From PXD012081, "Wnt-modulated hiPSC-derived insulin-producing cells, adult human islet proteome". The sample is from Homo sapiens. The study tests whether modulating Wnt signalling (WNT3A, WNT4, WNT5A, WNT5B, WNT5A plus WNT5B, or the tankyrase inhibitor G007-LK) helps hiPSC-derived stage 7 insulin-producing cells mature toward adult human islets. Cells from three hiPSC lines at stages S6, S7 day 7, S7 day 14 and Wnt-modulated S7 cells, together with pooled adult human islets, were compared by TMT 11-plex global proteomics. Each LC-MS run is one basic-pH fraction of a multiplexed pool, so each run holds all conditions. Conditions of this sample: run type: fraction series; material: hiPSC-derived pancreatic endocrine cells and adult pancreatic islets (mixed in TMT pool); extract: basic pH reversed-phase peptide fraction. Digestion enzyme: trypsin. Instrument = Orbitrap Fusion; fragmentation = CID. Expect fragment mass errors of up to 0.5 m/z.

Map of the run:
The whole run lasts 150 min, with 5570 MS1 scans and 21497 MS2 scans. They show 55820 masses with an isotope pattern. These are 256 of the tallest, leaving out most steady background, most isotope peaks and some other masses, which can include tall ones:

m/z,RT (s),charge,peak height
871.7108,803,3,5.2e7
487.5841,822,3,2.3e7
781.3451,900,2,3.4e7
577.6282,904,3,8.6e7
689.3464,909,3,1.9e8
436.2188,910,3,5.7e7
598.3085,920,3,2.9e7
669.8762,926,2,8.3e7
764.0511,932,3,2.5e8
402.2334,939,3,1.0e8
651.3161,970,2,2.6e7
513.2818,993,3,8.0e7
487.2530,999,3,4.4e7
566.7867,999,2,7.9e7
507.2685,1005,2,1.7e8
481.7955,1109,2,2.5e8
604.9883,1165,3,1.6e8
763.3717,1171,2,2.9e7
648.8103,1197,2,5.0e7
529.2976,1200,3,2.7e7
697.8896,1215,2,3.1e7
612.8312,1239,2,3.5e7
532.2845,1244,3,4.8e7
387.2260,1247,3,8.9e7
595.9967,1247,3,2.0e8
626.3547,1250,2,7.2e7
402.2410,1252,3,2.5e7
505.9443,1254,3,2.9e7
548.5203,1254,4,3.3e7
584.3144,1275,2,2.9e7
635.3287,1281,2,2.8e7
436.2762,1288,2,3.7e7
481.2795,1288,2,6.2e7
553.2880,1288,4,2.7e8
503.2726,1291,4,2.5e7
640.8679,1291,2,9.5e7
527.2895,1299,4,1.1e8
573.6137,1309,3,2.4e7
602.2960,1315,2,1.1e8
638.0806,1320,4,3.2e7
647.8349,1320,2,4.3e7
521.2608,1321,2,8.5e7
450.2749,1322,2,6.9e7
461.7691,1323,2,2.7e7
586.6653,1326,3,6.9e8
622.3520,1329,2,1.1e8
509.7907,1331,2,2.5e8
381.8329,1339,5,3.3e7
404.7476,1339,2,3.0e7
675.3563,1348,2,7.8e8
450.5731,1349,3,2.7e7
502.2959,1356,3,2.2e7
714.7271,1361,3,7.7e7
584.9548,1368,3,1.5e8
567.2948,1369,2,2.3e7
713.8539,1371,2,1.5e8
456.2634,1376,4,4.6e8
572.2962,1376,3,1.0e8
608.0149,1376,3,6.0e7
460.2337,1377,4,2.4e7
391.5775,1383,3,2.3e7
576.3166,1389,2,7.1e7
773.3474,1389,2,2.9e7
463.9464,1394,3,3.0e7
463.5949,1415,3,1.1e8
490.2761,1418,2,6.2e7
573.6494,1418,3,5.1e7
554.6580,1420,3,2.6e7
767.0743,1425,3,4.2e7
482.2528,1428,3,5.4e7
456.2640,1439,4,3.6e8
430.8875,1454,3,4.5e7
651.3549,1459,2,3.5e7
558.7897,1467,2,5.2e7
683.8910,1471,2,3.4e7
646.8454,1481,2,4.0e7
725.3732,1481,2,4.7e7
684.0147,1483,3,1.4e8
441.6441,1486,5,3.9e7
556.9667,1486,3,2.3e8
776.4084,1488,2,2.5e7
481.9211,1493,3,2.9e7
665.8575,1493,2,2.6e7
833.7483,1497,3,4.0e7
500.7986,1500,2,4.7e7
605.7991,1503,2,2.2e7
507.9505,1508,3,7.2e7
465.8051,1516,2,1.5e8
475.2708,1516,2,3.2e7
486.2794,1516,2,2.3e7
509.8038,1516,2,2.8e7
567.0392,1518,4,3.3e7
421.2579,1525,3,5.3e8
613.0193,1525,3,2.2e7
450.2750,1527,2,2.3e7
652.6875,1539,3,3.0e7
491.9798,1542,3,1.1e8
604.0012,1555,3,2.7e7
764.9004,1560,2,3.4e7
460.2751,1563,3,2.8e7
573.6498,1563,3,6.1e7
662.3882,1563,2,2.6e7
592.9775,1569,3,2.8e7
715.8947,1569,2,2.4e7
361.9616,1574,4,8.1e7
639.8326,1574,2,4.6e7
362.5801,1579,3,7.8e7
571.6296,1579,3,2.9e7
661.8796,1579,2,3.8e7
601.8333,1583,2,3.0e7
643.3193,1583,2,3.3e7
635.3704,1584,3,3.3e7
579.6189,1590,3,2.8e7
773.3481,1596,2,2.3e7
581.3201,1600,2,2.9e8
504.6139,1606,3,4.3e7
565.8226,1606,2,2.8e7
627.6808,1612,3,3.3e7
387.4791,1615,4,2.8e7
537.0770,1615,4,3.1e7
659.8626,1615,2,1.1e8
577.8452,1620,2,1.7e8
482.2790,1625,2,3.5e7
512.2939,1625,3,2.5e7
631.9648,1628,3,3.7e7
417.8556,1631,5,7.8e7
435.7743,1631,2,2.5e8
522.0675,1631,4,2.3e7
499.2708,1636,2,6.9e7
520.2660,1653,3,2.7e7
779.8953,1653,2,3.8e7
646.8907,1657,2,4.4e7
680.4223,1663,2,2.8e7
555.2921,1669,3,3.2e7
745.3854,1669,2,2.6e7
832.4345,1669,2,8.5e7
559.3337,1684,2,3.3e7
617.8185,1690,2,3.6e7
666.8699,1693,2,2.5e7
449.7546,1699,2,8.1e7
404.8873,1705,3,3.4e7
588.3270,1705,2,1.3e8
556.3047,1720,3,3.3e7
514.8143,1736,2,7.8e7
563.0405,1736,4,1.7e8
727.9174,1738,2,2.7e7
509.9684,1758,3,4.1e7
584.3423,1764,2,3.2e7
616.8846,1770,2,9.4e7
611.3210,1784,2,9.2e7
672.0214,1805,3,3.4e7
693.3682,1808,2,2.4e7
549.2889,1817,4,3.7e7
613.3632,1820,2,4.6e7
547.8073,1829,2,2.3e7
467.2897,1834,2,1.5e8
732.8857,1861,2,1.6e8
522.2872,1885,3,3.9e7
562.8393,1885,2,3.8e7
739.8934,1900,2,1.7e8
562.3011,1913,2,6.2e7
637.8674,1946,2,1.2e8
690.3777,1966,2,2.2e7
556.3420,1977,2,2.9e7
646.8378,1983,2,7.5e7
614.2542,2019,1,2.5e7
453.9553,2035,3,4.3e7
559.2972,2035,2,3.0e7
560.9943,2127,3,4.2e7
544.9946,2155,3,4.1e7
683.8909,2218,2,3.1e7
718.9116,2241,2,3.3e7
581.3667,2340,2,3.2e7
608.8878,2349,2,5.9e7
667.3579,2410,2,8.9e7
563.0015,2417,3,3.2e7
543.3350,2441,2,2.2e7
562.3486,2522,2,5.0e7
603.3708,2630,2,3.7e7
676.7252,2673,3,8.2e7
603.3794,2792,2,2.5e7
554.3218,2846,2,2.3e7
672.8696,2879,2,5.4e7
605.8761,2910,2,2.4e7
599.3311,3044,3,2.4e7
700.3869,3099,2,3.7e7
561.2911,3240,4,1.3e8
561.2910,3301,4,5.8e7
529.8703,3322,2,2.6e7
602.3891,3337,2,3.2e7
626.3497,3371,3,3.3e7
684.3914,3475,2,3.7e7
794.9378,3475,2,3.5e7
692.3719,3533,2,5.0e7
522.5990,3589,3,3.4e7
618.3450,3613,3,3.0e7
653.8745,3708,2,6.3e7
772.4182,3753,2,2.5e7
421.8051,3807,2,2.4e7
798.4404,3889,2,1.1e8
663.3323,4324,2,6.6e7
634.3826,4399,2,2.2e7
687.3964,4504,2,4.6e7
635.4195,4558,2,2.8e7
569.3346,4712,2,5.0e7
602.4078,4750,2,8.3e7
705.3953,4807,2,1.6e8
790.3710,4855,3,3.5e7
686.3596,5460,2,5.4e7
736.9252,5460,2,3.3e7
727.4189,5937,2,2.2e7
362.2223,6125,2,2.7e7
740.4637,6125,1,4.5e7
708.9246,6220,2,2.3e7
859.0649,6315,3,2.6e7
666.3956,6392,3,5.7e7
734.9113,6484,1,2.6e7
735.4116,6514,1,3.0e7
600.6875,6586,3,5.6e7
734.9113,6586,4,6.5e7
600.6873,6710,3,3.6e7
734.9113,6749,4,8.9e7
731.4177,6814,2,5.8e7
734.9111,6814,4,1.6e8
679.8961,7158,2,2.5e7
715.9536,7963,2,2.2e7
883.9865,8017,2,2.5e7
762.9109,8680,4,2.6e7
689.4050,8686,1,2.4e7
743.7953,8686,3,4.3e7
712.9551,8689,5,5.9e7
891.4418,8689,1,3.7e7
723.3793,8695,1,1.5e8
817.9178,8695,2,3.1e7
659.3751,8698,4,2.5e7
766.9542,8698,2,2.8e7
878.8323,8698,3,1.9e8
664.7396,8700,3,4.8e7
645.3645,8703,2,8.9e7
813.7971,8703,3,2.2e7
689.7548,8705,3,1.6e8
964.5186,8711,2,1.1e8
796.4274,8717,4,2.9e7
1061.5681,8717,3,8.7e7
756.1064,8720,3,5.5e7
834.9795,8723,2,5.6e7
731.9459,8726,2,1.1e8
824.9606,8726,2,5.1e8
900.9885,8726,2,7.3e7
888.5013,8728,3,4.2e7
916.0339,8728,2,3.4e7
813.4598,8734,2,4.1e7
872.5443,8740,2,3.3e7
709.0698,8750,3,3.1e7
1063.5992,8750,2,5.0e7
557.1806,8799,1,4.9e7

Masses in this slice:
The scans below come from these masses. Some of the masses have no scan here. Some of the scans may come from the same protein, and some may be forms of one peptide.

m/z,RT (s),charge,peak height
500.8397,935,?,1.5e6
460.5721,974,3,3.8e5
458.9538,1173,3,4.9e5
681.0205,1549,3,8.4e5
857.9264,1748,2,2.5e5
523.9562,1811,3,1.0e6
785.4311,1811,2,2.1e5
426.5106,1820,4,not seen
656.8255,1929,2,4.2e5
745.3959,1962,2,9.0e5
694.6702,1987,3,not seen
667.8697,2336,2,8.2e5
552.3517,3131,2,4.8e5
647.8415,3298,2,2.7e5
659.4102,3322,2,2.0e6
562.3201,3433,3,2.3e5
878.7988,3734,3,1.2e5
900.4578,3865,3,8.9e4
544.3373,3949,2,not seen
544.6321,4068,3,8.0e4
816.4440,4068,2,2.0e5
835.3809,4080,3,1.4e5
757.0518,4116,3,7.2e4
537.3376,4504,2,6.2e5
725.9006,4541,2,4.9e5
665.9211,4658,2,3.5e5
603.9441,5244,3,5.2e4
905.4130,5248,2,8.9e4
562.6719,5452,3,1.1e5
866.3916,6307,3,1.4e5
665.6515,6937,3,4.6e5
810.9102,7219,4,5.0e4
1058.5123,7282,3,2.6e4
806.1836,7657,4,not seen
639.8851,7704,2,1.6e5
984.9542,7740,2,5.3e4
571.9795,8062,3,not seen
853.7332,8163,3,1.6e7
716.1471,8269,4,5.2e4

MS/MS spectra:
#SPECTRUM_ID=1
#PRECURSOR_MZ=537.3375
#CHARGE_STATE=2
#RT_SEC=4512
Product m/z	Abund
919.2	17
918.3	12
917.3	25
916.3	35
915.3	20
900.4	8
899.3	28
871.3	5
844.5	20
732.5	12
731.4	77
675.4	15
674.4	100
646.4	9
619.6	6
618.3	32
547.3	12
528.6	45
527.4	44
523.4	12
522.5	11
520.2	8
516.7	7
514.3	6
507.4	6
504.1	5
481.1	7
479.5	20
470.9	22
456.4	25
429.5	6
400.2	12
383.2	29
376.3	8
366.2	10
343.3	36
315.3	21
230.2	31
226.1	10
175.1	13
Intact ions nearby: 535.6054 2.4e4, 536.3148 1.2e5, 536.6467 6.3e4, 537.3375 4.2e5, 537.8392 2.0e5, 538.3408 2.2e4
What it could be:
1. [+229.1629]-ILAFPQR, probability 0.99
Annotation: b4 (674.4) | y6 (731.4) | parent-H2O²⁺ (528.6) | b3 (527.4) | b1 (343.3) | y5 (618.3) | y3-NH3 (383.2) | b2 (456.4) | a1 (315.3) | b4 13C (675.4) | y1 (175.1) | y6 13C (732.5) | y3 (400.2) | y4 (547.3) | y6²⁺ (366.2)

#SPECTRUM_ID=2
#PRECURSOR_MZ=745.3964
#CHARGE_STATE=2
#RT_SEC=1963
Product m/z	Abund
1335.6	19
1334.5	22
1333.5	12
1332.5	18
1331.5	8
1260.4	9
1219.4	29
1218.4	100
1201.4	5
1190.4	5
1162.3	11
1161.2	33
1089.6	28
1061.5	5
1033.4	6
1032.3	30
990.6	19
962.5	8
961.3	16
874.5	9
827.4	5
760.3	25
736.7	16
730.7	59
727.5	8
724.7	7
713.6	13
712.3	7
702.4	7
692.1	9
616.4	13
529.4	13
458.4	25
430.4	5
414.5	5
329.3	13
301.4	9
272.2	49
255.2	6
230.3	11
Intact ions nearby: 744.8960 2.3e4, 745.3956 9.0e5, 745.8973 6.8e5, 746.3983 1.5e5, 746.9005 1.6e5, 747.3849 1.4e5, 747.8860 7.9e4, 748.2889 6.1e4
What it could be:
1. [+229.1629]-VEASNPYVEPR, probability 0.99
Annotation: b9 (1218.4) | b5 (730.7) | y2 (272.2) | y10 (1161.2) | y9 (1032.3) | b9 13C (1219.4) | b8 (1089.6) | b2 (458.4) | y6 (760.3) | b7 (990.6) | y8 (961.3) | parent-H2O²⁺ (736.7) | b3 (529.4) | b1 (329.3) | b4 (616.4) | y10 13C (1162.3) | y7 (874.5) | a1 (301.4) | y8 13C (962.5) | b5-H2O (712.3) | a5 (702.4) | y2-NH3 (255.2) | y9 13C (1033.4) | a8 (1061.5) | b6 (827.4) | b9-NH3 (1201.4) | a2 (430.4)

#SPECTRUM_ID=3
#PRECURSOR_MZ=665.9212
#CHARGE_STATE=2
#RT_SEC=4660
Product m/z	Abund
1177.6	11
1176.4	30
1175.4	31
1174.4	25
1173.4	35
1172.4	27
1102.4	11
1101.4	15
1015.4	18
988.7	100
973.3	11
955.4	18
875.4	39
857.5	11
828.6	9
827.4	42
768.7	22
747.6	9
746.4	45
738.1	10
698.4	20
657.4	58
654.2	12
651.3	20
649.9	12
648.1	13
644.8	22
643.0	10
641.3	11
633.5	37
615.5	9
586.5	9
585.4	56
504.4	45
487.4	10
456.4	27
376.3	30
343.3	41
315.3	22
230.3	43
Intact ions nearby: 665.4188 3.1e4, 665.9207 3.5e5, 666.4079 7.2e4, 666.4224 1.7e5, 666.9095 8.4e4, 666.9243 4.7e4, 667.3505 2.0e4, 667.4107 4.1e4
What it could be:
1. [+229.1629]-IIELEQK[+229.1629], probability 0.99
Annotation: y6 (988.7) | parent-H2O²⁺ (657.4) | b3 (585.4) | y4 (746.4) | y2 (504.4) | b5 (827.4) | b1 (343.3) | y5 (875.4) | y3 (633.5) | y1 (376.3) | b2 (456.4) | a1 (315.3) | b4 (698.4) | b6 (955.4) | y5-H2O (857.5) | y2-NH3 (487.4) | y3-H2O (615.5) | b3 13C (586.5) | y4 13C (747.6)

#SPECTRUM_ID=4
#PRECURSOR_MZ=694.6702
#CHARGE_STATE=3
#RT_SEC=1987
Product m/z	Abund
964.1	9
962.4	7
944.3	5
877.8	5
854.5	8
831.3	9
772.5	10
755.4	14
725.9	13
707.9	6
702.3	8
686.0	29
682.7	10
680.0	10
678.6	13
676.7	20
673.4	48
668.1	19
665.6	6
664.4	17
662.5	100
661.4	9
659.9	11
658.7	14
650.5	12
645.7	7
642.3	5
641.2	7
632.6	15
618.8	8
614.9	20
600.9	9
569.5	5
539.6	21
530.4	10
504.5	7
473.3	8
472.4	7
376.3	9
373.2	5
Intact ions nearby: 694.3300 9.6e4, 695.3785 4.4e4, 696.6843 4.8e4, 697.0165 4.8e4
What it could be:
1. [+229.1629]-RFC[+57.0215]C[+57.0215]QSC[+57.0215]VSEYK[+229.1629], probability 0.90
Annotation: b7²⁺ (614.9) | y3 (668.1) | b8²⁺ (664.4) | y4 (755.4) | b10²⁺ (772.5) | y1 (376.3) | y5 (854.5) | b9²⁺ (707.9)

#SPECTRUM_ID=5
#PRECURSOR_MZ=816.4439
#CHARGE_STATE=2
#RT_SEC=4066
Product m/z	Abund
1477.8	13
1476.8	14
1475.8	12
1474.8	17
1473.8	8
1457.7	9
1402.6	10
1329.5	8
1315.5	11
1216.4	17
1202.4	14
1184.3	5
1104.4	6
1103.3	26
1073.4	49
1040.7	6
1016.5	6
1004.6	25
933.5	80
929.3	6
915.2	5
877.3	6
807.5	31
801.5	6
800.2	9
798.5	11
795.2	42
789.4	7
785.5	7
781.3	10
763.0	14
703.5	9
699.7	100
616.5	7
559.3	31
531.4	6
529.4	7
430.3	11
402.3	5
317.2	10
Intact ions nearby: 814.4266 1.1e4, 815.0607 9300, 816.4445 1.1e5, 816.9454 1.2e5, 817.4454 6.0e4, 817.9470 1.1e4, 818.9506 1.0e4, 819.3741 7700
What it could be:
1. [+229.1629]-SLEGSDDAVLLQR, probability 0.99
Annotation: y6 (699.7) | b7 (933.5) | y10 (1073.4) | b3 (559.3) | parent-H2O²⁺ (807.5) | b9 (1103.3) | b8 (1004.6) | b10 (1216.4) | y11 (1202.4) | b2 (430.3) | y12 (1315.5) | b1 (317.2) | b12 (1457.7) | b6-H2O (800.2) | b5 (703.5) | b11 (1329.5) | y4 (529.4) | b4 (616.5) | a3 (531.4) | y9 (1016.5) | y8 (929.3) | b9 13C (1104.4) | a2 (402.3) | b7-H2O (915.2)

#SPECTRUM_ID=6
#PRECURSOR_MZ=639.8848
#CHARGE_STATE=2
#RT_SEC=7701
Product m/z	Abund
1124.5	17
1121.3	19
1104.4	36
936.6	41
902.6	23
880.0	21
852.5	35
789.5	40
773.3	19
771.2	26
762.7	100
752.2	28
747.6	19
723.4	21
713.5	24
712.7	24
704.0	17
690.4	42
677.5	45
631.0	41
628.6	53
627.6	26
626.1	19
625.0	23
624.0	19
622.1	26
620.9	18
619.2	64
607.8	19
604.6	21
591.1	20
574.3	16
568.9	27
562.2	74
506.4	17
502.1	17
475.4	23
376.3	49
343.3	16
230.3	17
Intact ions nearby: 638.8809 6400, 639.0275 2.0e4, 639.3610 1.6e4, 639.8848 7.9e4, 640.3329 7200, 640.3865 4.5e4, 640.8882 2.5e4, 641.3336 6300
What it could be:
1. [+229.1629]-LYLAVLSDR, probability 0.99
Annotation: b3 (619.2) | b4 (690.4) | parent-H2O²⁺ (631.0) | y8 (936.6) | b5 (789.5) | b6 (902.6) | y7 (773.3) | b2 (506.4) | b1 (343.3)

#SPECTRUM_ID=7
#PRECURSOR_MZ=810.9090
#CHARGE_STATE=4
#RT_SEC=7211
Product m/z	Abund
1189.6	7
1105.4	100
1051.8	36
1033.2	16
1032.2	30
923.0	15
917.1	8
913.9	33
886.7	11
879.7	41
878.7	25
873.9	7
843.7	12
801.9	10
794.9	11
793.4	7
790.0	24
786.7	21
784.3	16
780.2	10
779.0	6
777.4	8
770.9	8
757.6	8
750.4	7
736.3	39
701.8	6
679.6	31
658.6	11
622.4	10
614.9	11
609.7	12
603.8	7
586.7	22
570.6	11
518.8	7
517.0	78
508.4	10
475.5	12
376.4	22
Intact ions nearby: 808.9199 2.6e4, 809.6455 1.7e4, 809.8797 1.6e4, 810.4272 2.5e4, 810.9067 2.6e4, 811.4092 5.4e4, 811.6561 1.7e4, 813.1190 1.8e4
What it could be: no peptide assigned

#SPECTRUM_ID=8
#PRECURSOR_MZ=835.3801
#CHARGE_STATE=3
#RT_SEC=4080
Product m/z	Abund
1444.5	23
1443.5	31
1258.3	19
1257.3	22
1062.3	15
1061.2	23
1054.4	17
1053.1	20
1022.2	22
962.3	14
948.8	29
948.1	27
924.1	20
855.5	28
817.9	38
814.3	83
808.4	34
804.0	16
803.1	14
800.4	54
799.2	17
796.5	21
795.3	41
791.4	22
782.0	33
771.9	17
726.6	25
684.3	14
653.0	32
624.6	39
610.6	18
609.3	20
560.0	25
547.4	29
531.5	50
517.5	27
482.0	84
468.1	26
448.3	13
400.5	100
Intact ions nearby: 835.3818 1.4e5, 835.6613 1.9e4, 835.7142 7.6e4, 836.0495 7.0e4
What it could be:
1. [+229.1629]-FVHWYVGEGM[+15.9949]EEGEFSEAR, probability 0.90
Annotation: b4²⁺ (400.5) | b5²⁺ (482.0) | b6²⁺ (531.5) | y7 (795.3) | b8²⁺ (624.6) | b11-H2O²⁺ (782.0) | b9²⁺ (653.0) | y13 (1443.5) | b14²⁺ (948.8) | b12²⁺ (855.5) | b10²⁺ (726.6) | b7²⁺ (560.0) | y13 13C (1444.5) | b6 (1061.2) | b15²⁺ (1022.2) | y11 (1257.3) | y9 (1053.1) | y8 (924.1) | y5 (609.3) | y11 13C (1258.3) | b4 (799.2) | y14²⁺ (771.9) | b6 13C (1062.3) | b5 (962.3) | a2 (448.3)

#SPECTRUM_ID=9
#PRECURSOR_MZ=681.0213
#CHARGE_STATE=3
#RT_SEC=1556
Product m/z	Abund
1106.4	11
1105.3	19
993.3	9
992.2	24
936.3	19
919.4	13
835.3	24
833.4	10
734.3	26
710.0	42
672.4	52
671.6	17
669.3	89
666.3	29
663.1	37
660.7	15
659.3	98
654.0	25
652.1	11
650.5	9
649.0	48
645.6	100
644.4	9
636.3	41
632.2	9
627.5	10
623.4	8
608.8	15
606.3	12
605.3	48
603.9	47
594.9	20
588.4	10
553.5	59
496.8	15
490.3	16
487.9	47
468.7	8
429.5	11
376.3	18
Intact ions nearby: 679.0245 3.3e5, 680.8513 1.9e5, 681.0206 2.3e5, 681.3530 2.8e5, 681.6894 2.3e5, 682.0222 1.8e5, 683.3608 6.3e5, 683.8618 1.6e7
What it could be:
1. [+229.1629]-SNSNSSSVITTEDNK[+229.1629], probability 0.99
Annotation: b11-H2O²⁺ (645.6) | b9²⁺ (553.5) | y3 (605.3) | b10²⁺ (603.9) | b8-H2O²⁺ (487.9) | b12-H2O²⁺ (710.0) | y4 (734.3) | b8 (992.2) | y5 (835.3) | b10-H2O²⁺ (594.9) | y6 (936.3) | b9 (1105.3) | y1 (376.3) | y2 (490.3) | b8²⁺ (496.8) | y6-NH3 (919.4) | y3 13C (606.3) | b9 13C (1106.4) | b14²⁺ (833.4) | b4 (632.2) | b8 13C (993.3) | y6²⁺ (468.7)

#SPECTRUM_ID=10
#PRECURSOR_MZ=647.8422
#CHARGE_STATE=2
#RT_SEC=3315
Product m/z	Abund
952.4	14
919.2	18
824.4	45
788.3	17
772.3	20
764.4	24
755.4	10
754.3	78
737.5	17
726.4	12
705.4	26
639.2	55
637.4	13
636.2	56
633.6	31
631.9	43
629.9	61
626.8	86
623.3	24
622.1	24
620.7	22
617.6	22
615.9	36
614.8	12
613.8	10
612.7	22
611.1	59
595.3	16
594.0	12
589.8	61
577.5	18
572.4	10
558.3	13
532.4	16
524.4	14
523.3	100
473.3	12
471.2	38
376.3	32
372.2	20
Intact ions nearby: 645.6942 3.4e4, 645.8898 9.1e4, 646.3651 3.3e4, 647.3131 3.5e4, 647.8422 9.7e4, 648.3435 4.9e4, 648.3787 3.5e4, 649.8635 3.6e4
What it could be:
1. [+42.0106]-AEEVSTLM[+15.9949]K[+229.1629], probability 0.99
Annotation: y2 (523.3) | y3 (636.2) | parent-H2O²⁺ (639.2) | y5 (824.4) | b4 (471.2) | y1 (376.3) | b3 (372.2) | b7 (772.3) | y4 (737.5) | y2 13C (524.4) | b5 (558.3) | y3 13C (637.4)

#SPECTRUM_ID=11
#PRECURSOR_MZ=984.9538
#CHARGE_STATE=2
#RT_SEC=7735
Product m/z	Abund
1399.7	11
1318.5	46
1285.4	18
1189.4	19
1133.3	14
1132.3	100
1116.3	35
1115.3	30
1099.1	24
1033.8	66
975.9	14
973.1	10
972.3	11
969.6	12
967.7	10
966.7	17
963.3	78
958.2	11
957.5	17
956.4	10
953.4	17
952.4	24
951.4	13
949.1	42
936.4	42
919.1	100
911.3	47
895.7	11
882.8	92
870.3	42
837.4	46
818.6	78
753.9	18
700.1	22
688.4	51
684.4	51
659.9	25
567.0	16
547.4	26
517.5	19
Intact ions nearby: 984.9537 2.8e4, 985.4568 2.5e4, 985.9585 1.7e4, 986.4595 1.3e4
What it could be:
1. [+229.1629]-AFVHWYVGEGMEEGE, probability 0.99
Annotation: b7 (1132.3) | b13²⁺ (882.8) | b12²⁺ (818.6) | b10²⁺ (688.4) | b4 (684.4) | b14²⁺ (911.3) | y8 (837.4) | b9 (1318.5) | y9 (936.4) | b5 (870.3) | b3 (547.4) | b9²⁺ (659.9) | b8 (1189.4) | b11²⁺ (753.9) | y11 (1285.4) | b7²⁺ (567.0) | b7 13C (1133.3) | parent-H2O²⁺ (975.9)

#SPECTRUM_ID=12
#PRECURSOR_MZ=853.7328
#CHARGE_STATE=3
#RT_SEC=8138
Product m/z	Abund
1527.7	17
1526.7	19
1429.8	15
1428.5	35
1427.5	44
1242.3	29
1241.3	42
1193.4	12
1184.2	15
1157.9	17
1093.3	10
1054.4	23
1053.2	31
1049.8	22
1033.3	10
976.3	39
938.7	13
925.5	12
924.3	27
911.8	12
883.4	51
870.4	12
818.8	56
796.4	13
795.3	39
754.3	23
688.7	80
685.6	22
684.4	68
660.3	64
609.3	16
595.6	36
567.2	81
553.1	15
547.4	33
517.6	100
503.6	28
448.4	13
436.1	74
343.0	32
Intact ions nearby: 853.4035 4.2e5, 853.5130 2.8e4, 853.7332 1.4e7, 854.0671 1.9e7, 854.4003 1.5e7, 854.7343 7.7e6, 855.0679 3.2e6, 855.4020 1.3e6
Compared with scan 11, the neutral mass is about 590.28 Da heavier. Recurring here: scan 11's b3, b4, b5, b7²⁺, b10²⁺, b12²⁺ and b14²⁺. Moved by the same mass: scan 11's y8 to 1427.5 (y13 here), y9 to 1526.7 (y14 here).
What it could be:
1. [+229.1629]-AFVHWYVGEGMEEGEFSEAR, probability 0.99
Annotation: b6²⁺ (517.6) | b7²⁺ (567.2) | b10²⁺ (688.7) | b5²⁺ (436.1) | b4 (684.4) | b12²⁺ (818.8) | b13²⁺ (883.4) | y13 (1427.5) | y11 (1241.3) | y7 (795.3) | b15²⁺ (976.3) | b8²⁺ (595.6) | y13 13C (1428.5) | b3 (547.4) | b4²⁺ (343.0) | y9 (1053.2) | y11 13C (1242.3) | y8 (924.3) | y9 13C (1054.4) | b4 13C (685.6) | b16²⁺ (1049.8) | y14 (1526.7) | b18²⁺ (1157.9) | y14 13C (1527.7) | y5 (609.3) | b19-H2O²⁺ or y10 (1184.2) | b2 (448.4) | y16²⁺ (938.7) | y7 13C (796.4) | b19²⁺ (1193.4) | b14²⁺ (911.8) | b5 (870.4) | b17²⁺ (1093.3) | b6 (1033.3)

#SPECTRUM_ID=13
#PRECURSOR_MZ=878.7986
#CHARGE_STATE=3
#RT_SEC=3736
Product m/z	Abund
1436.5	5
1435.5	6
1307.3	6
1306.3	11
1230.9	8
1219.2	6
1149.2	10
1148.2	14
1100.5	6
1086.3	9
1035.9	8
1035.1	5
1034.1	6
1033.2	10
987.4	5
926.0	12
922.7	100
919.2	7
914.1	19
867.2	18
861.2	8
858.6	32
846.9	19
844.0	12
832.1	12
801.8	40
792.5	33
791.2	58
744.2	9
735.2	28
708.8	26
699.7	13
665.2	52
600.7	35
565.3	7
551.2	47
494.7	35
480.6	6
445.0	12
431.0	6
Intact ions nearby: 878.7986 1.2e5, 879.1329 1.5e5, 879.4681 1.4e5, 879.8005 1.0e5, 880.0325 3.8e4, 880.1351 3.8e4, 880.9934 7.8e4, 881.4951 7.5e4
What it could be:
1. [+229.1629]-K[+229.1629]TSLVIVESADNQPETC[+57.0215]ER, probability 0.99
Annotation: b13²⁺ (922.7) | y6 (791.2) | b8²⁺ (665.2) | b6²⁺ (551.2) | b11²⁺ (801.8) | b7²⁺ (600.7) | b5²⁺ (494.7) | b11-H2O²⁺ (792.5) | b12²⁺ (858.6) | b10-NH3²⁺ or b10-H2O²⁺ (735.2) | b9²⁺ (708.8) | y9 (1148.2) | b9-NH3²⁺ or b9-H2O²⁺ (699.7) | b4²⁺ (445.0) | y11 (1306.3) | y8 (1033.2) | y9 13C (1149.2) | b10²⁺ (744.2) | b16²⁺ (1086.3) | b15²⁺ (1035.9) | b18²⁺ (1230.9) | y7 (919.2) | y11 13C (1307.3) | y8 13C (1034.1) | b6 (1100.5) | y10 (1219.2) | y12 (1435.5) | b5 (987.4) | y12 13C (1436.5)

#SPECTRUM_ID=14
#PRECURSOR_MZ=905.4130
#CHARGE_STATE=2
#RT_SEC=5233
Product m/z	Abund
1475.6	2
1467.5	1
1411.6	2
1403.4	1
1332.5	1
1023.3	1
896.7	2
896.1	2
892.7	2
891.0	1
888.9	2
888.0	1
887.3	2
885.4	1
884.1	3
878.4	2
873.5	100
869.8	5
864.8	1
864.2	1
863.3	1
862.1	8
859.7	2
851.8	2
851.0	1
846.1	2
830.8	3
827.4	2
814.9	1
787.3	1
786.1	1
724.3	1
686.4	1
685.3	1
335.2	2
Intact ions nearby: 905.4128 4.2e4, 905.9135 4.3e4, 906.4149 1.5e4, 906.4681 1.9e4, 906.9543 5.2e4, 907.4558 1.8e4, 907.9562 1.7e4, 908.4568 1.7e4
What it could be:
1. [+229.1629]-LGSEC[+57.0215]M[+15.9949]YFLEC[+57.0215]R, probability 0.90
Annotation: none

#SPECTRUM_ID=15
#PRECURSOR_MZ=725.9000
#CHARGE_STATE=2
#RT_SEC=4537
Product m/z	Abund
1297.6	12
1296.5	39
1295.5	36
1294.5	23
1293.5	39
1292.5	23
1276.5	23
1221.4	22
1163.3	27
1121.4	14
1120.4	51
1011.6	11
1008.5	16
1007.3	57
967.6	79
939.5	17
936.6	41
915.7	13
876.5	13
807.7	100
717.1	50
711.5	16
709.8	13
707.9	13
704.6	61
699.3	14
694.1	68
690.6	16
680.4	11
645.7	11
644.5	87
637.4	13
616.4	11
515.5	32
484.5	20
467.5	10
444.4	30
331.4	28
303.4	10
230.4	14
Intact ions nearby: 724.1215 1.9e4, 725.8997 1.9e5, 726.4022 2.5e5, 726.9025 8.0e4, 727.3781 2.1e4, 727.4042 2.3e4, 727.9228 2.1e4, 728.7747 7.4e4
What it could be:
1. [+229.1629]-TLAEYC[+57.0215]PVLR, probability 0.99
Annotation: y6 or b5 (807.7) | y5 or b4 (644.5) | b6 (967.6) | y8 (1007.3) | y9 (1120.4) | parent-H2O²⁺ (717.1) | y7 (936.6) | b3 (515.5) | b2 (444.4) | b1 (331.4) | y4 (484.5) | a6 (939.5) | y9 13C (1121.4) | a4 (616.4) | a1 (303.4) | y4-NH3 (467.5)

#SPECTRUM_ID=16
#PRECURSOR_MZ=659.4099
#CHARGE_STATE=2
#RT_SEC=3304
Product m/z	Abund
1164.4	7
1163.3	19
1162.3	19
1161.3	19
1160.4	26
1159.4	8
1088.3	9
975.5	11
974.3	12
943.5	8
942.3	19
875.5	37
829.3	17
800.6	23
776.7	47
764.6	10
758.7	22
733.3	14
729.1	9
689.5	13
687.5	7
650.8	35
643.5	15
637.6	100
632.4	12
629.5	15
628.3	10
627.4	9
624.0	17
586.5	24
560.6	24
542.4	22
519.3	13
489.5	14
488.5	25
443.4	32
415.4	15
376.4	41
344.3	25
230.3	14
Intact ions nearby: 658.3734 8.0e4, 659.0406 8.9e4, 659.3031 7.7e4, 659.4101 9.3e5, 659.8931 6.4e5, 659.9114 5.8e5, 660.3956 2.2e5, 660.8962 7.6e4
What it could be:
1. [+229.1629]-NVVSEALK[+229.1629], probability 0.99
Annotation: y5 (776.7) | y1 (376.4) | y6 (875.5) | parent-H2O²⁺ (650.8) | b2 (443.4) | b1 (344.3) | y3 (560.6) | b5 or y5-H2O (758.7) | b3 (542.4) | b6 (829.3) | a2 (415.4) | b4 (629.5) | y4 (689.5)

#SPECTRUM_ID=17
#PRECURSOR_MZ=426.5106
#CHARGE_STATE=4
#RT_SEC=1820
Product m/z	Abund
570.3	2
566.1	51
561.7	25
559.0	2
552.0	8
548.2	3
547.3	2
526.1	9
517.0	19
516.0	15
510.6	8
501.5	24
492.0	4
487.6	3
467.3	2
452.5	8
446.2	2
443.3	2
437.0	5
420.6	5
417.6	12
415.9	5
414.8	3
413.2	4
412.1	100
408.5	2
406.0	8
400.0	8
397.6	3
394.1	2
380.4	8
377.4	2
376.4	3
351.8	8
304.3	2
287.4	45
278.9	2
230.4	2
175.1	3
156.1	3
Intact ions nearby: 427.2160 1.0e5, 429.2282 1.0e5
What it could be:
1. [+229.1629]-K[+229.1629]ATIEELRER, probability 0.99
Annotation: b6²⁺ (566.1) | y4²⁺ (287.4) | b5²⁺ (501.5) | b3²⁺ (380.4) | y5²⁺ (351.8) | y1 (175.1)

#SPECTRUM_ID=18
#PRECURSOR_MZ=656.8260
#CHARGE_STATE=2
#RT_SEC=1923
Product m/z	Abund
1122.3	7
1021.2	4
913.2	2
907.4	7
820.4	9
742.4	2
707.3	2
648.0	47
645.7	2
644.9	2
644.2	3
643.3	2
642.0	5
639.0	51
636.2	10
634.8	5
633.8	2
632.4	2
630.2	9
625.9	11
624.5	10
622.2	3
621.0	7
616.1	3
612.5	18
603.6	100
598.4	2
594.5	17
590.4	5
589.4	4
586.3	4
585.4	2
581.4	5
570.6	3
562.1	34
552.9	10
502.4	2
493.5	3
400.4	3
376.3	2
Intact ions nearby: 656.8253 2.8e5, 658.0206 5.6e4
What it could be:
1. [+229.1629]-AVC[+57.0215]M[+15.9949]LSNTTA, probability 0.85
Annotation: parent-H2O²⁺ (648.0) | b5 (820.4) | b6 (907.4) | b8 (1122.3) | b7 (1021.2) | b2 (400.4) | b4 (707.3) | y8 (913.2)

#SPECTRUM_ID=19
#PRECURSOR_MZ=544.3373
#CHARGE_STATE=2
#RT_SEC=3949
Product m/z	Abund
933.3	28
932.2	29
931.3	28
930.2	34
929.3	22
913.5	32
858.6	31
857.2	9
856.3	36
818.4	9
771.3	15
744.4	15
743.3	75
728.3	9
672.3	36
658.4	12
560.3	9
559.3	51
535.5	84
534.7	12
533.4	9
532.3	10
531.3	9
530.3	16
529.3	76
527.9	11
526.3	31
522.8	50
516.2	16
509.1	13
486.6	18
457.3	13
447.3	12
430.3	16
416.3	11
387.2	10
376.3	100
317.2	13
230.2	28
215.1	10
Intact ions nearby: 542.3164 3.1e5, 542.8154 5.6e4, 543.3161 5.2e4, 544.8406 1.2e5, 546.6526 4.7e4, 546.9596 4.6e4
What it could be:
1. [+229.1629]-SLELAIGR, probability 0.99
Annotation: parent-H2O²⁺ (535.5) | y5 (529.3) | b5 (743.3) | b3 (559.3) | b4 (672.3) | b7 (913.5) | b2 (430.3) | y5 13C (530.3) | b5 13C (744.4) | b1 (317.2) | y6 (658.4) | y4 (416.3) | y2-NH3 (215.1) | b3 13C (560.3)

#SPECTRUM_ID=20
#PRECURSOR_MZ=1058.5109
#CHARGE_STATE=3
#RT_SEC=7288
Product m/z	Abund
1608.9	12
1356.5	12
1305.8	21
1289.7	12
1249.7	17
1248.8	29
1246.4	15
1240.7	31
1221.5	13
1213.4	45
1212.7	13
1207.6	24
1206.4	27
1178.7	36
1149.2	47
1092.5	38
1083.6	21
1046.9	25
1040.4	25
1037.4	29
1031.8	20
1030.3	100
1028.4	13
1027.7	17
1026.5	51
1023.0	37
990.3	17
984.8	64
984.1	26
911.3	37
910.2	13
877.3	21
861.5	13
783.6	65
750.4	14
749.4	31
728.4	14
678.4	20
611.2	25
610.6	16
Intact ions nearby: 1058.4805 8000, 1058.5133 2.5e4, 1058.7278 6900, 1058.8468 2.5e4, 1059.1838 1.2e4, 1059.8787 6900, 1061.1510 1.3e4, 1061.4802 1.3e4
What it could be:
1. [+229.1629]-LRNDTFEDTEDTWDSELQANTSK[+229.1629], probability 0.99
Annotation: b11²⁺ (783.6) | b14²⁺ (984.8) | b17²⁺ (1149.2) | b18²⁺ (1213.4) | b16²⁺ (1092.5) | y5 (749.4) | b19²⁺ (1248.8) | y9 (1206.4) | b8²⁺ (611.2) | y9 13C (1207.6) | y6 (877.3) | b16-H2O²⁺ (1083.6) | b20²⁺ (1305.8) | y4 (678.4) | y7 (990.3) | b4 (728.4) | y5 13C (750.4) | b21²⁺ (1356.5)

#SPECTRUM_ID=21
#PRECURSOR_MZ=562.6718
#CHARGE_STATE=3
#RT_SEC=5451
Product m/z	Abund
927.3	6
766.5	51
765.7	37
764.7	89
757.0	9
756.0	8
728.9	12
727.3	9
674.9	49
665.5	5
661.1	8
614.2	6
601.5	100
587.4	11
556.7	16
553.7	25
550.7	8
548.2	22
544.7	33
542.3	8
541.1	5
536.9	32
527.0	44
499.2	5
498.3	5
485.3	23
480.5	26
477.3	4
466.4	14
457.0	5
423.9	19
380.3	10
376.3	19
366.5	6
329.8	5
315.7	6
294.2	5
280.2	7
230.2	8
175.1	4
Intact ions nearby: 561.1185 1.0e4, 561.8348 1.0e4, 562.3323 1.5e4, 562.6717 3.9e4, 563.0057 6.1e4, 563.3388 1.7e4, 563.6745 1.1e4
What it could be:
1. [+229.1629]-K[+229.1629]ATSILEFYR, probability 0.99
Annotation: b7²⁺ (601.5) | b8²⁺ (674.9) | b6²⁺ (536.9) | b5²⁺ (480.5) | y3 (485.3) | b4²⁺ (423.9) | parent-H2O³⁺ (556.7) | b1 (587.4) | b3²⁺ (380.3) | y5 (727.3) | y9²⁺ (550.7) | y7 (927.3) | y4 (614.2) | b2²⁺ (329.8) | b1²⁺ (294.2) | y1 (175.1)

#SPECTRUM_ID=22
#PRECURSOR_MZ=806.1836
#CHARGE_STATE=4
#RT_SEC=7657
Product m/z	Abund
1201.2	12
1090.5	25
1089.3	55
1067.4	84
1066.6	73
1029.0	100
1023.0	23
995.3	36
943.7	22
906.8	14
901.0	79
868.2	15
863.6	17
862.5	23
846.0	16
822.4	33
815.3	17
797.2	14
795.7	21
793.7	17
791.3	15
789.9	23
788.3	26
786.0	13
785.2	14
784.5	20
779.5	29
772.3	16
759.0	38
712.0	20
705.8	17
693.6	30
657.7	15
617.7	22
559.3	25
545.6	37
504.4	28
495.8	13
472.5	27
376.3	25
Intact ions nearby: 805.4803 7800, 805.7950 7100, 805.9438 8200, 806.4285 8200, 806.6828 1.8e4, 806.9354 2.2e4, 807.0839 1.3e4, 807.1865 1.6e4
What it could be:
1. [+229.1629]-AAQGPPAPAVPPNTDVM[+15.9949]AC[+57.0215]TQTALLQK[+229.1629], probability 0.60
Annotation: y17²⁺ (1067.4) | b10²⁺ (545.6) | b7 (822.4) | y2 (504.4) | y1 (376.3) | y13²⁺ (862.5) | y3 (617.7) | y5-NH3 (784.5)

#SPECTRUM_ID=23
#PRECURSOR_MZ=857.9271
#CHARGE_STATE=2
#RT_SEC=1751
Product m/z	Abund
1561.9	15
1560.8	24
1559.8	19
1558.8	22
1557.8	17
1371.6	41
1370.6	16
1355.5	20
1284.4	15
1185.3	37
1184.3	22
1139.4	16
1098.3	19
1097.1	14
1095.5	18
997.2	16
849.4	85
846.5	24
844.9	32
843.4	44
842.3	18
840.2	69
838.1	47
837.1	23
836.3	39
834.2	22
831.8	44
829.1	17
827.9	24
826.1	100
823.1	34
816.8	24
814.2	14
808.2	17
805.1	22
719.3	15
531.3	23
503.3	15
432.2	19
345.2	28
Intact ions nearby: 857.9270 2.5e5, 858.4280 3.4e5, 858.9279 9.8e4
What it could be:
1. [+229.1629]-DSVSTFSGQSESVR, probability 0.90
Annotation: y8 (849.4) | b1 (345.2) | b3 (531.3) | b2 (432.2) | y13 (1370.6) | b5 (719.3) | a3 (503.3)

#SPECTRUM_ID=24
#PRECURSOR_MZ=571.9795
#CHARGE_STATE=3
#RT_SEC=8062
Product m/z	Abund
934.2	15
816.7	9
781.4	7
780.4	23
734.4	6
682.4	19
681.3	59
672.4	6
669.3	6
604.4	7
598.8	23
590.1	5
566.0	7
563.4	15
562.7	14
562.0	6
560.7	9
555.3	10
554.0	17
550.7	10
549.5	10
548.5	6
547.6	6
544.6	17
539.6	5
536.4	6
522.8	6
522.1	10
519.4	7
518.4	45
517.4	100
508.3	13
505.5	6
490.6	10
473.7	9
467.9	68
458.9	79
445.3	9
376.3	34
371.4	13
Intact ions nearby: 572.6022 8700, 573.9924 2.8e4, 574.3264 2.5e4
What it could be:
1. [+229.1629]-M[+15.9949]PPYTVVYFPVR, probability 0.99
Annotation: b7²⁺ (517.4) | b6-H2O²⁺ (458.9) | b6²⁺ (467.9) | y5 (681.3) | b8²⁺ (598.8) | y6 (780.4) | y5 13C (682.4) | y9-H2O²⁺ (563.4) | b7-H2O²⁺ (508.3) | y3 (371.4) | y8²⁺ (490.6) | y6 13C (781.4) | parent-H2O³⁺ (566.0) | b4 (734.4) | b9²⁺ (672.4) | y11²⁺ (669.3)

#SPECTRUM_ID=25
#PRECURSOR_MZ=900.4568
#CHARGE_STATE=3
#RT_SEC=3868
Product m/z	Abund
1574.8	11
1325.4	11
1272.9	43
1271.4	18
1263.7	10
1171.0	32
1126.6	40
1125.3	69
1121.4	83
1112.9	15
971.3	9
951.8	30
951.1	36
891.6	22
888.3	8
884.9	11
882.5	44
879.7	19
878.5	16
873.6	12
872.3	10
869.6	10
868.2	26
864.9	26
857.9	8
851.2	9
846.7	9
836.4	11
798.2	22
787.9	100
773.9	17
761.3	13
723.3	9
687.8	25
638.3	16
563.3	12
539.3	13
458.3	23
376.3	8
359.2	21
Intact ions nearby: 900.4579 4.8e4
What it could be:
1. [+229.1629]-EVPGADRYQEAEPGPLGSAVGSQR, probability 0.90
Annotation: b12²⁺ (787.9) | y22²⁺ (1121.4) | y12 (1125.3) | y18²⁺ (951.1) | y23²⁺ (1171.0) | b10²⁺ (687.8) | b2 (458.3) | b6 (798.2) | b1 (359.2) | y8 (761.3) | y17²⁺ (873.6) | y12²⁺ (563.3) | y14 (1325.4) | b12 (1574.8) | b13²⁺ (836.4) | y10 (971.3) | b11²⁺ (723.3)

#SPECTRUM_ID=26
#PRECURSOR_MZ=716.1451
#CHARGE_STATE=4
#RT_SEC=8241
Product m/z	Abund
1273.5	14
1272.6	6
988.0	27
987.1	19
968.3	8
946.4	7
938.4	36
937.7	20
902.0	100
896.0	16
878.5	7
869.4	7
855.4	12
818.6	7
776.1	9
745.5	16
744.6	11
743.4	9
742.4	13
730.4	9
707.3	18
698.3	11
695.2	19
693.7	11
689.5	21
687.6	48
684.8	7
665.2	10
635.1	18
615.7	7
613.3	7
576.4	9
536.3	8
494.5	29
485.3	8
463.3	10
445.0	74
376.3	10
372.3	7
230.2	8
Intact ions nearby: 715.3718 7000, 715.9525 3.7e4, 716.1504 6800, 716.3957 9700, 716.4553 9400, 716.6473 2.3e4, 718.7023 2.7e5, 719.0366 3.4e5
What it could be:
1. [+229.1629]-WK[+229.1629]DVPC[+57.0215]EDK[+229.1629]FSFVC[+57.0215]K[+229.1629], probability 0.99
Annotation: b3²⁺ (445.0) | y7²⁺ or b7²⁺ (687.6) | y11²⁺ (938.4) | b4²⁺ (494.5) | b10-H2O²⁺ or y12²⁺ (988.0) | y3 (635.1) | b8²⁺ or y8²⁺ (744.6) | y1 (376.3) | b10³⁺ (665.2) | b13³⁺ (776.1) | y2 (536.3) | y5 (869.4)

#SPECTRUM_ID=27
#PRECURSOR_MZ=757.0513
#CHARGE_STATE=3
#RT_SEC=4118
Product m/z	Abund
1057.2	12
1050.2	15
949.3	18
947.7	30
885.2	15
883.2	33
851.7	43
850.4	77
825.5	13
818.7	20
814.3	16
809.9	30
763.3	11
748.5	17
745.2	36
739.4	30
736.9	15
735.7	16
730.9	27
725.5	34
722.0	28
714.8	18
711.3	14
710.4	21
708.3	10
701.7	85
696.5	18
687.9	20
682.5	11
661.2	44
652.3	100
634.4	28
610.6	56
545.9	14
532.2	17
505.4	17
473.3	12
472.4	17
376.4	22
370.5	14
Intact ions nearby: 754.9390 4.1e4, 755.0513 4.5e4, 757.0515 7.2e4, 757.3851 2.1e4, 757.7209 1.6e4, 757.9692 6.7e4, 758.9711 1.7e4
What it could be:
1. [+229.1629]-AAETHFGFETVSEEEK[+229.1629], probability 0.99
Annotation: y5 (850.4) | b9²⁺ (610.6) | b10²⁺ (661.2) | b14²⁺ (883.2) | b15²⁺ (947.7) | b5 (739.4) | y3 (634.4) | y1 (376.4) | b11²⁺ (710.4) | b13²⁺ (818.7) | y6 or y14²⁺ (949.3) | b7²⁺ (472.4) | y2 (505.4) | y13²⁺ (885.2) | b5²⁺ (370.5) | b8²⁺ (545.9) | y4 (763.3)

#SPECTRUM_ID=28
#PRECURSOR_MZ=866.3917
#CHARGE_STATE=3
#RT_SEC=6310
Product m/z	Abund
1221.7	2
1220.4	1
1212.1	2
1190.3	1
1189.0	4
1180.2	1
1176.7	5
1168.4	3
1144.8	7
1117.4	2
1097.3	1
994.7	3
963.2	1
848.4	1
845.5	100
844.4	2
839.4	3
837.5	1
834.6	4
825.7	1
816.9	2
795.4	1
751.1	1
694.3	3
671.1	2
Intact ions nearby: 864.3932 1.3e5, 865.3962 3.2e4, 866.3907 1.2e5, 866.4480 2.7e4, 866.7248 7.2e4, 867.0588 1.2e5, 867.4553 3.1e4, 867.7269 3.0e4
What it could be:
1. [+229.1629]-AFVHWYVGEGM[+15.9949]EEGEFSEAR plus a sodium ion in place of a proton (+21.982 Da), site not determined, probability 0.35
Annotation: b18²⁺ (1176.7) | b9²⁺ (671.1)

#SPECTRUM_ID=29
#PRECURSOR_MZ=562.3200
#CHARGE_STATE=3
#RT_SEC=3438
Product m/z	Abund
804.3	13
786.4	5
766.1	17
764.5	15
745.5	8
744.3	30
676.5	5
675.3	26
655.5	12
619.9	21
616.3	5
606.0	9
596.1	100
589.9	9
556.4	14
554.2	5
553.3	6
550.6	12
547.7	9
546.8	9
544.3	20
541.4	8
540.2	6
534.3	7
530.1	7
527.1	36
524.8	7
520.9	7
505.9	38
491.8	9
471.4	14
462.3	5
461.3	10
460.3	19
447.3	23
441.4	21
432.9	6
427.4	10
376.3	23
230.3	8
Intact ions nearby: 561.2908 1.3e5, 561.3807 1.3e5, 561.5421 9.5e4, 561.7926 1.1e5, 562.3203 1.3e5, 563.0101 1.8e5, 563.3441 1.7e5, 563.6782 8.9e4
What it could be:
1. [+229.1629]-LC[+57.0215]LQHEDLAK[+229.1629], probability 0.98
Annotation: b6²⁺ (505.9) | b4 (744.3) | y4 (675.3) | y2 (447.3) | y1 (376.3) | b8²⁺ (619.9) | b5²⁺ (441.4) | y6²⁺ (471.4) | parent-H2O³⁺ (556.4) | y5 (804.3) | b9²⁺ (655.5) | b4 13C (745.5) | b3 (616.3) | y5-H2O (786.4) | y4 13C (676.5)

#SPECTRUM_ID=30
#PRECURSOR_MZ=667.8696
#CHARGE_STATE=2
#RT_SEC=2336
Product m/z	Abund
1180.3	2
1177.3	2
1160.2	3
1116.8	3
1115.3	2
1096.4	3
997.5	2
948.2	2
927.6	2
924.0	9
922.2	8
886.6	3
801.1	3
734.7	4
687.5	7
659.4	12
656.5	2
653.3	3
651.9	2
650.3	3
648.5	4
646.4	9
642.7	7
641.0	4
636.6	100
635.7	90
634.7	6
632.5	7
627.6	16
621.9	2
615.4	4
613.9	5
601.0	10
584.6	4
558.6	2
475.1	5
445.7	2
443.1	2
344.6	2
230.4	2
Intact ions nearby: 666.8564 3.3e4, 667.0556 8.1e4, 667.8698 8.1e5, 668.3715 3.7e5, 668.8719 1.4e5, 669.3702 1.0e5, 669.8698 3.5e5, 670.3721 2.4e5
What it could be:
1. [+229.1629]-NTLENM[+15.9949]LVR, probability 0.90
Annotation: b4 (687.5) | y5 (648.5) | b3 (558.6)

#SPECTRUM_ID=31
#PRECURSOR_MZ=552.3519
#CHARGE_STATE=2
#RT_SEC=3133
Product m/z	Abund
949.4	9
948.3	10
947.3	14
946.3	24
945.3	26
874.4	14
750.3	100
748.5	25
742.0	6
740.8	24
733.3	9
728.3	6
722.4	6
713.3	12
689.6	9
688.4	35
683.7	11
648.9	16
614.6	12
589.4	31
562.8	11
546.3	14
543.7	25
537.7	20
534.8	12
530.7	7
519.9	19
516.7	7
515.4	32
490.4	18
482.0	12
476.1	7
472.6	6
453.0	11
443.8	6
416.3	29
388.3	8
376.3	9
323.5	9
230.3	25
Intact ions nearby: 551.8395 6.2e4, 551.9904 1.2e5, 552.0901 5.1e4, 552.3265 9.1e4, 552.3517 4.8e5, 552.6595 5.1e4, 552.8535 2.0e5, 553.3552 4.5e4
What it could be: no peptide assigned

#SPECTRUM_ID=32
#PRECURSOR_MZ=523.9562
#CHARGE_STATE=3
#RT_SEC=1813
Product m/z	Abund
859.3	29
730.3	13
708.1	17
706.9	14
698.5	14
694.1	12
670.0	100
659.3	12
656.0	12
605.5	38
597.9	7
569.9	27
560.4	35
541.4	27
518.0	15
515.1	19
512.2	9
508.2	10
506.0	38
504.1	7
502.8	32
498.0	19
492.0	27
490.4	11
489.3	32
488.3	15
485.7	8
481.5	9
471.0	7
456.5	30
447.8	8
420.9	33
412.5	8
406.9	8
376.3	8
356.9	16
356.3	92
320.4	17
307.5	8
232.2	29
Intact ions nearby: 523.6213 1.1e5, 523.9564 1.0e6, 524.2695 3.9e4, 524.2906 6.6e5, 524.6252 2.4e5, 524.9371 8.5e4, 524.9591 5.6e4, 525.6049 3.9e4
What it could be:
1. [+229.1629]-RPLDEAVAGAEGR, probability 0.99
Annotation: b11²⁺ (670.0) | b4²⁺ (356.3) | b10²⁺ (605.5) | b7²⁺ (506.0) | y6 (560.4) | b5²⁺ (420.9) | y5 (489.3) | b6²⁺ (456.5) | y2 (232.2) | y9 (859.3) | b8²⁺ (541.4) | b9²⁺ (569.9) | parent-H2O³⁺ (518.0) | b12²⁺ (698.5) | y8 (730.3) | y7 (659.3) | y5 13C (490.4) | y5-H2O (471.0)

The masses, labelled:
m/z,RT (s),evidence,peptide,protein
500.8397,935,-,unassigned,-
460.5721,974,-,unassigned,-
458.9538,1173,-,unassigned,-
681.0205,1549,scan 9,[+229.1629]-SNSNSSSVITTEDNK[+229.1629],FILIP1L
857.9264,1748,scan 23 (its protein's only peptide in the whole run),[+229.1629]-DSVSTFSGQSESVR,WDR24 (rests on one peptide)
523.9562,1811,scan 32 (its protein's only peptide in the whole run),[+229.1629]-RPLDEAVAGAEGR,DENND6A (rests on one peptide)
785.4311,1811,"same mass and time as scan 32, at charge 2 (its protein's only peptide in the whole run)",[+229.1629]-RPLDEAVAGAEGR,DENND6A (rests on one peptide)
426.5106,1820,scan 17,[+229.1629]-K[+229.1629]ATIEELRER,UHRF2
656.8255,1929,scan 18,[+229.1629]-AVC[+57.0215]M[+15.9949]LSNTTA,TUBA1A (or a close relative)
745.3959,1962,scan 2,[+229.1629]-VEASNPYVEPR,CDH6
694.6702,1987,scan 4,[+229.1629]-RFC[+57.0215]C[+57.0215]QSC[+57.0215]VSEYK[+229.1629],ZMYM2
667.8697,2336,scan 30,[+229.1629]-NTLENM[+15.9949]LVR,ZMYM2
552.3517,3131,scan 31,unassigned,-
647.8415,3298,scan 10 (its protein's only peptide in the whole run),[+42.0106]-AEEVSTLM[+15.9949]K[+229.1629],NT5C3B (rests on one peptide)
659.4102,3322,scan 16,[+229.1629]-NVVSEALK[+229.1629],GPC2
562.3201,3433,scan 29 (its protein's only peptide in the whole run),[+229.1629]-LC[+57.0215]LQHEDLAK[+229.1629],NCAPD3 (rests on one peptide)
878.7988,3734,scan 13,[+229.1629]-K[+229.1629]TSLVIVESADNQPETC[+57.0215]ER,ANK2
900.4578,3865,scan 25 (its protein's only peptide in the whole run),[+229.1629]-EVPGADRYQEAEPGPLGSAVGSQR,ARVCF (rests on one peptide)
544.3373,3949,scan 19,[+229.1629]-SLELAIGR,CYFIP1
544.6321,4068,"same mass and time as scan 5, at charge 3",[+229.1629]-SLEGSDDAVLLQR,DMD
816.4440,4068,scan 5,[+229.1629]-SLEGSDDAVLLQR,DMD
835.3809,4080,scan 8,[+229.1629]-FVHWYVGEGM[+15.9949]EEGEFSEAR,TUBA1A (or a close relative)
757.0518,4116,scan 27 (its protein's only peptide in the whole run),[+229.1629]-AAETHFGFETVSEEEK[+229.1629],COQ5 (rests on one peptide)
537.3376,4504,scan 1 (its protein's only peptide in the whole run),[+229.1629]-ILAFPQR,ABHD11 (rests on one peptide)
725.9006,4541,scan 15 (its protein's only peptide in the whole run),[+229.1629]-TLAEYC[+57.0215]PVLR,FBXL15 (rests on one peptide)
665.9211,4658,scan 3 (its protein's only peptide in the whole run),[+229.1629]-IIELEQK[+229.1629],SPECC1 (rests on one peptide)
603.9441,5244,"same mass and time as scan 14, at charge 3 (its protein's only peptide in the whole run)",[+229.1629]-LGSEC[+57.0215]M[+15.9949]YFLEC[+57.0215]R,RNF14 (rests on one peptide)
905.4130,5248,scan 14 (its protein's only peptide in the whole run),[+229.1629]-LGSEC[+57.0215]M[+15.9949]YFLEC[+57.0215]R,RNF14 (rests on one peptide)
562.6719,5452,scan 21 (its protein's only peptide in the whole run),[+229.1629]-K[+229.1629]ATSILEFYR,MRPL3 (rests on one peptide)
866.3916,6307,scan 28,"[+229.1629]-AFVHWYVGEGM[+15.9949]EEGEFSEAR and a sodium ion in place of a proton (+21.982 Da), position not fixed by the fragments (only a guess)","TUBA1A (or a close relative), if the peptide is right"
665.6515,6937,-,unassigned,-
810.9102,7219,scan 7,unassigned,-
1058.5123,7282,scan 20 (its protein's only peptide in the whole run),[+229.1629]-LRNDTFEDTEDTWDSELQANTSK[+229.1629],CRYBG3 (rests on one peptide)
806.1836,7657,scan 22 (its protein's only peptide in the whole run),[+229.1629]-AAQGPPAPAVPPNTDVM[+15.9949]AC[+57.0215]TQTALLQK[+229.1629] (uncertain),"ZNRD2, if the peptide is right (rests on one peptide)"
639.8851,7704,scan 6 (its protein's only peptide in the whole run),[+229.1629]-LYLAVLSDR,FBXL18 (rests on one peptide)
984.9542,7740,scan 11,[+229.1629]-AFVHWYVGEGMEEGE,TUBA1A (or a close relative)
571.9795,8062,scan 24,[+229.1629]-M[+15.9949]PPYTVVYFPVR,GSTP1
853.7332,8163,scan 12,[+229.1629]-AFVHWYVGEGMEEGEFSEAR,TUBA1A (or a close relative)
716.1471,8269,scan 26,[+229.1629]-WK[+229.1629]DVPC[+57.0215]EDK[+229.1629]FSFVC[+57.0215]K[+229.1629],REG1A

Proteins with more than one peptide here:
- Scans 4 and 30: 2 peptides of Zinc finger MYM-type protein 2 (ZMYM2, Q9UBW7). These scans cover residues 492-503 and 1349-1357 of its 1377 residues.
- Scans 8, 11, 12 and 18: 4 peptides of Tubulin alpha-1A chain (TUBA1A, Q71U36). These scans cover residues 374-383 and 403-422 of its 451 residues. Each could also come from a close relative. Scan 28 may belong here too.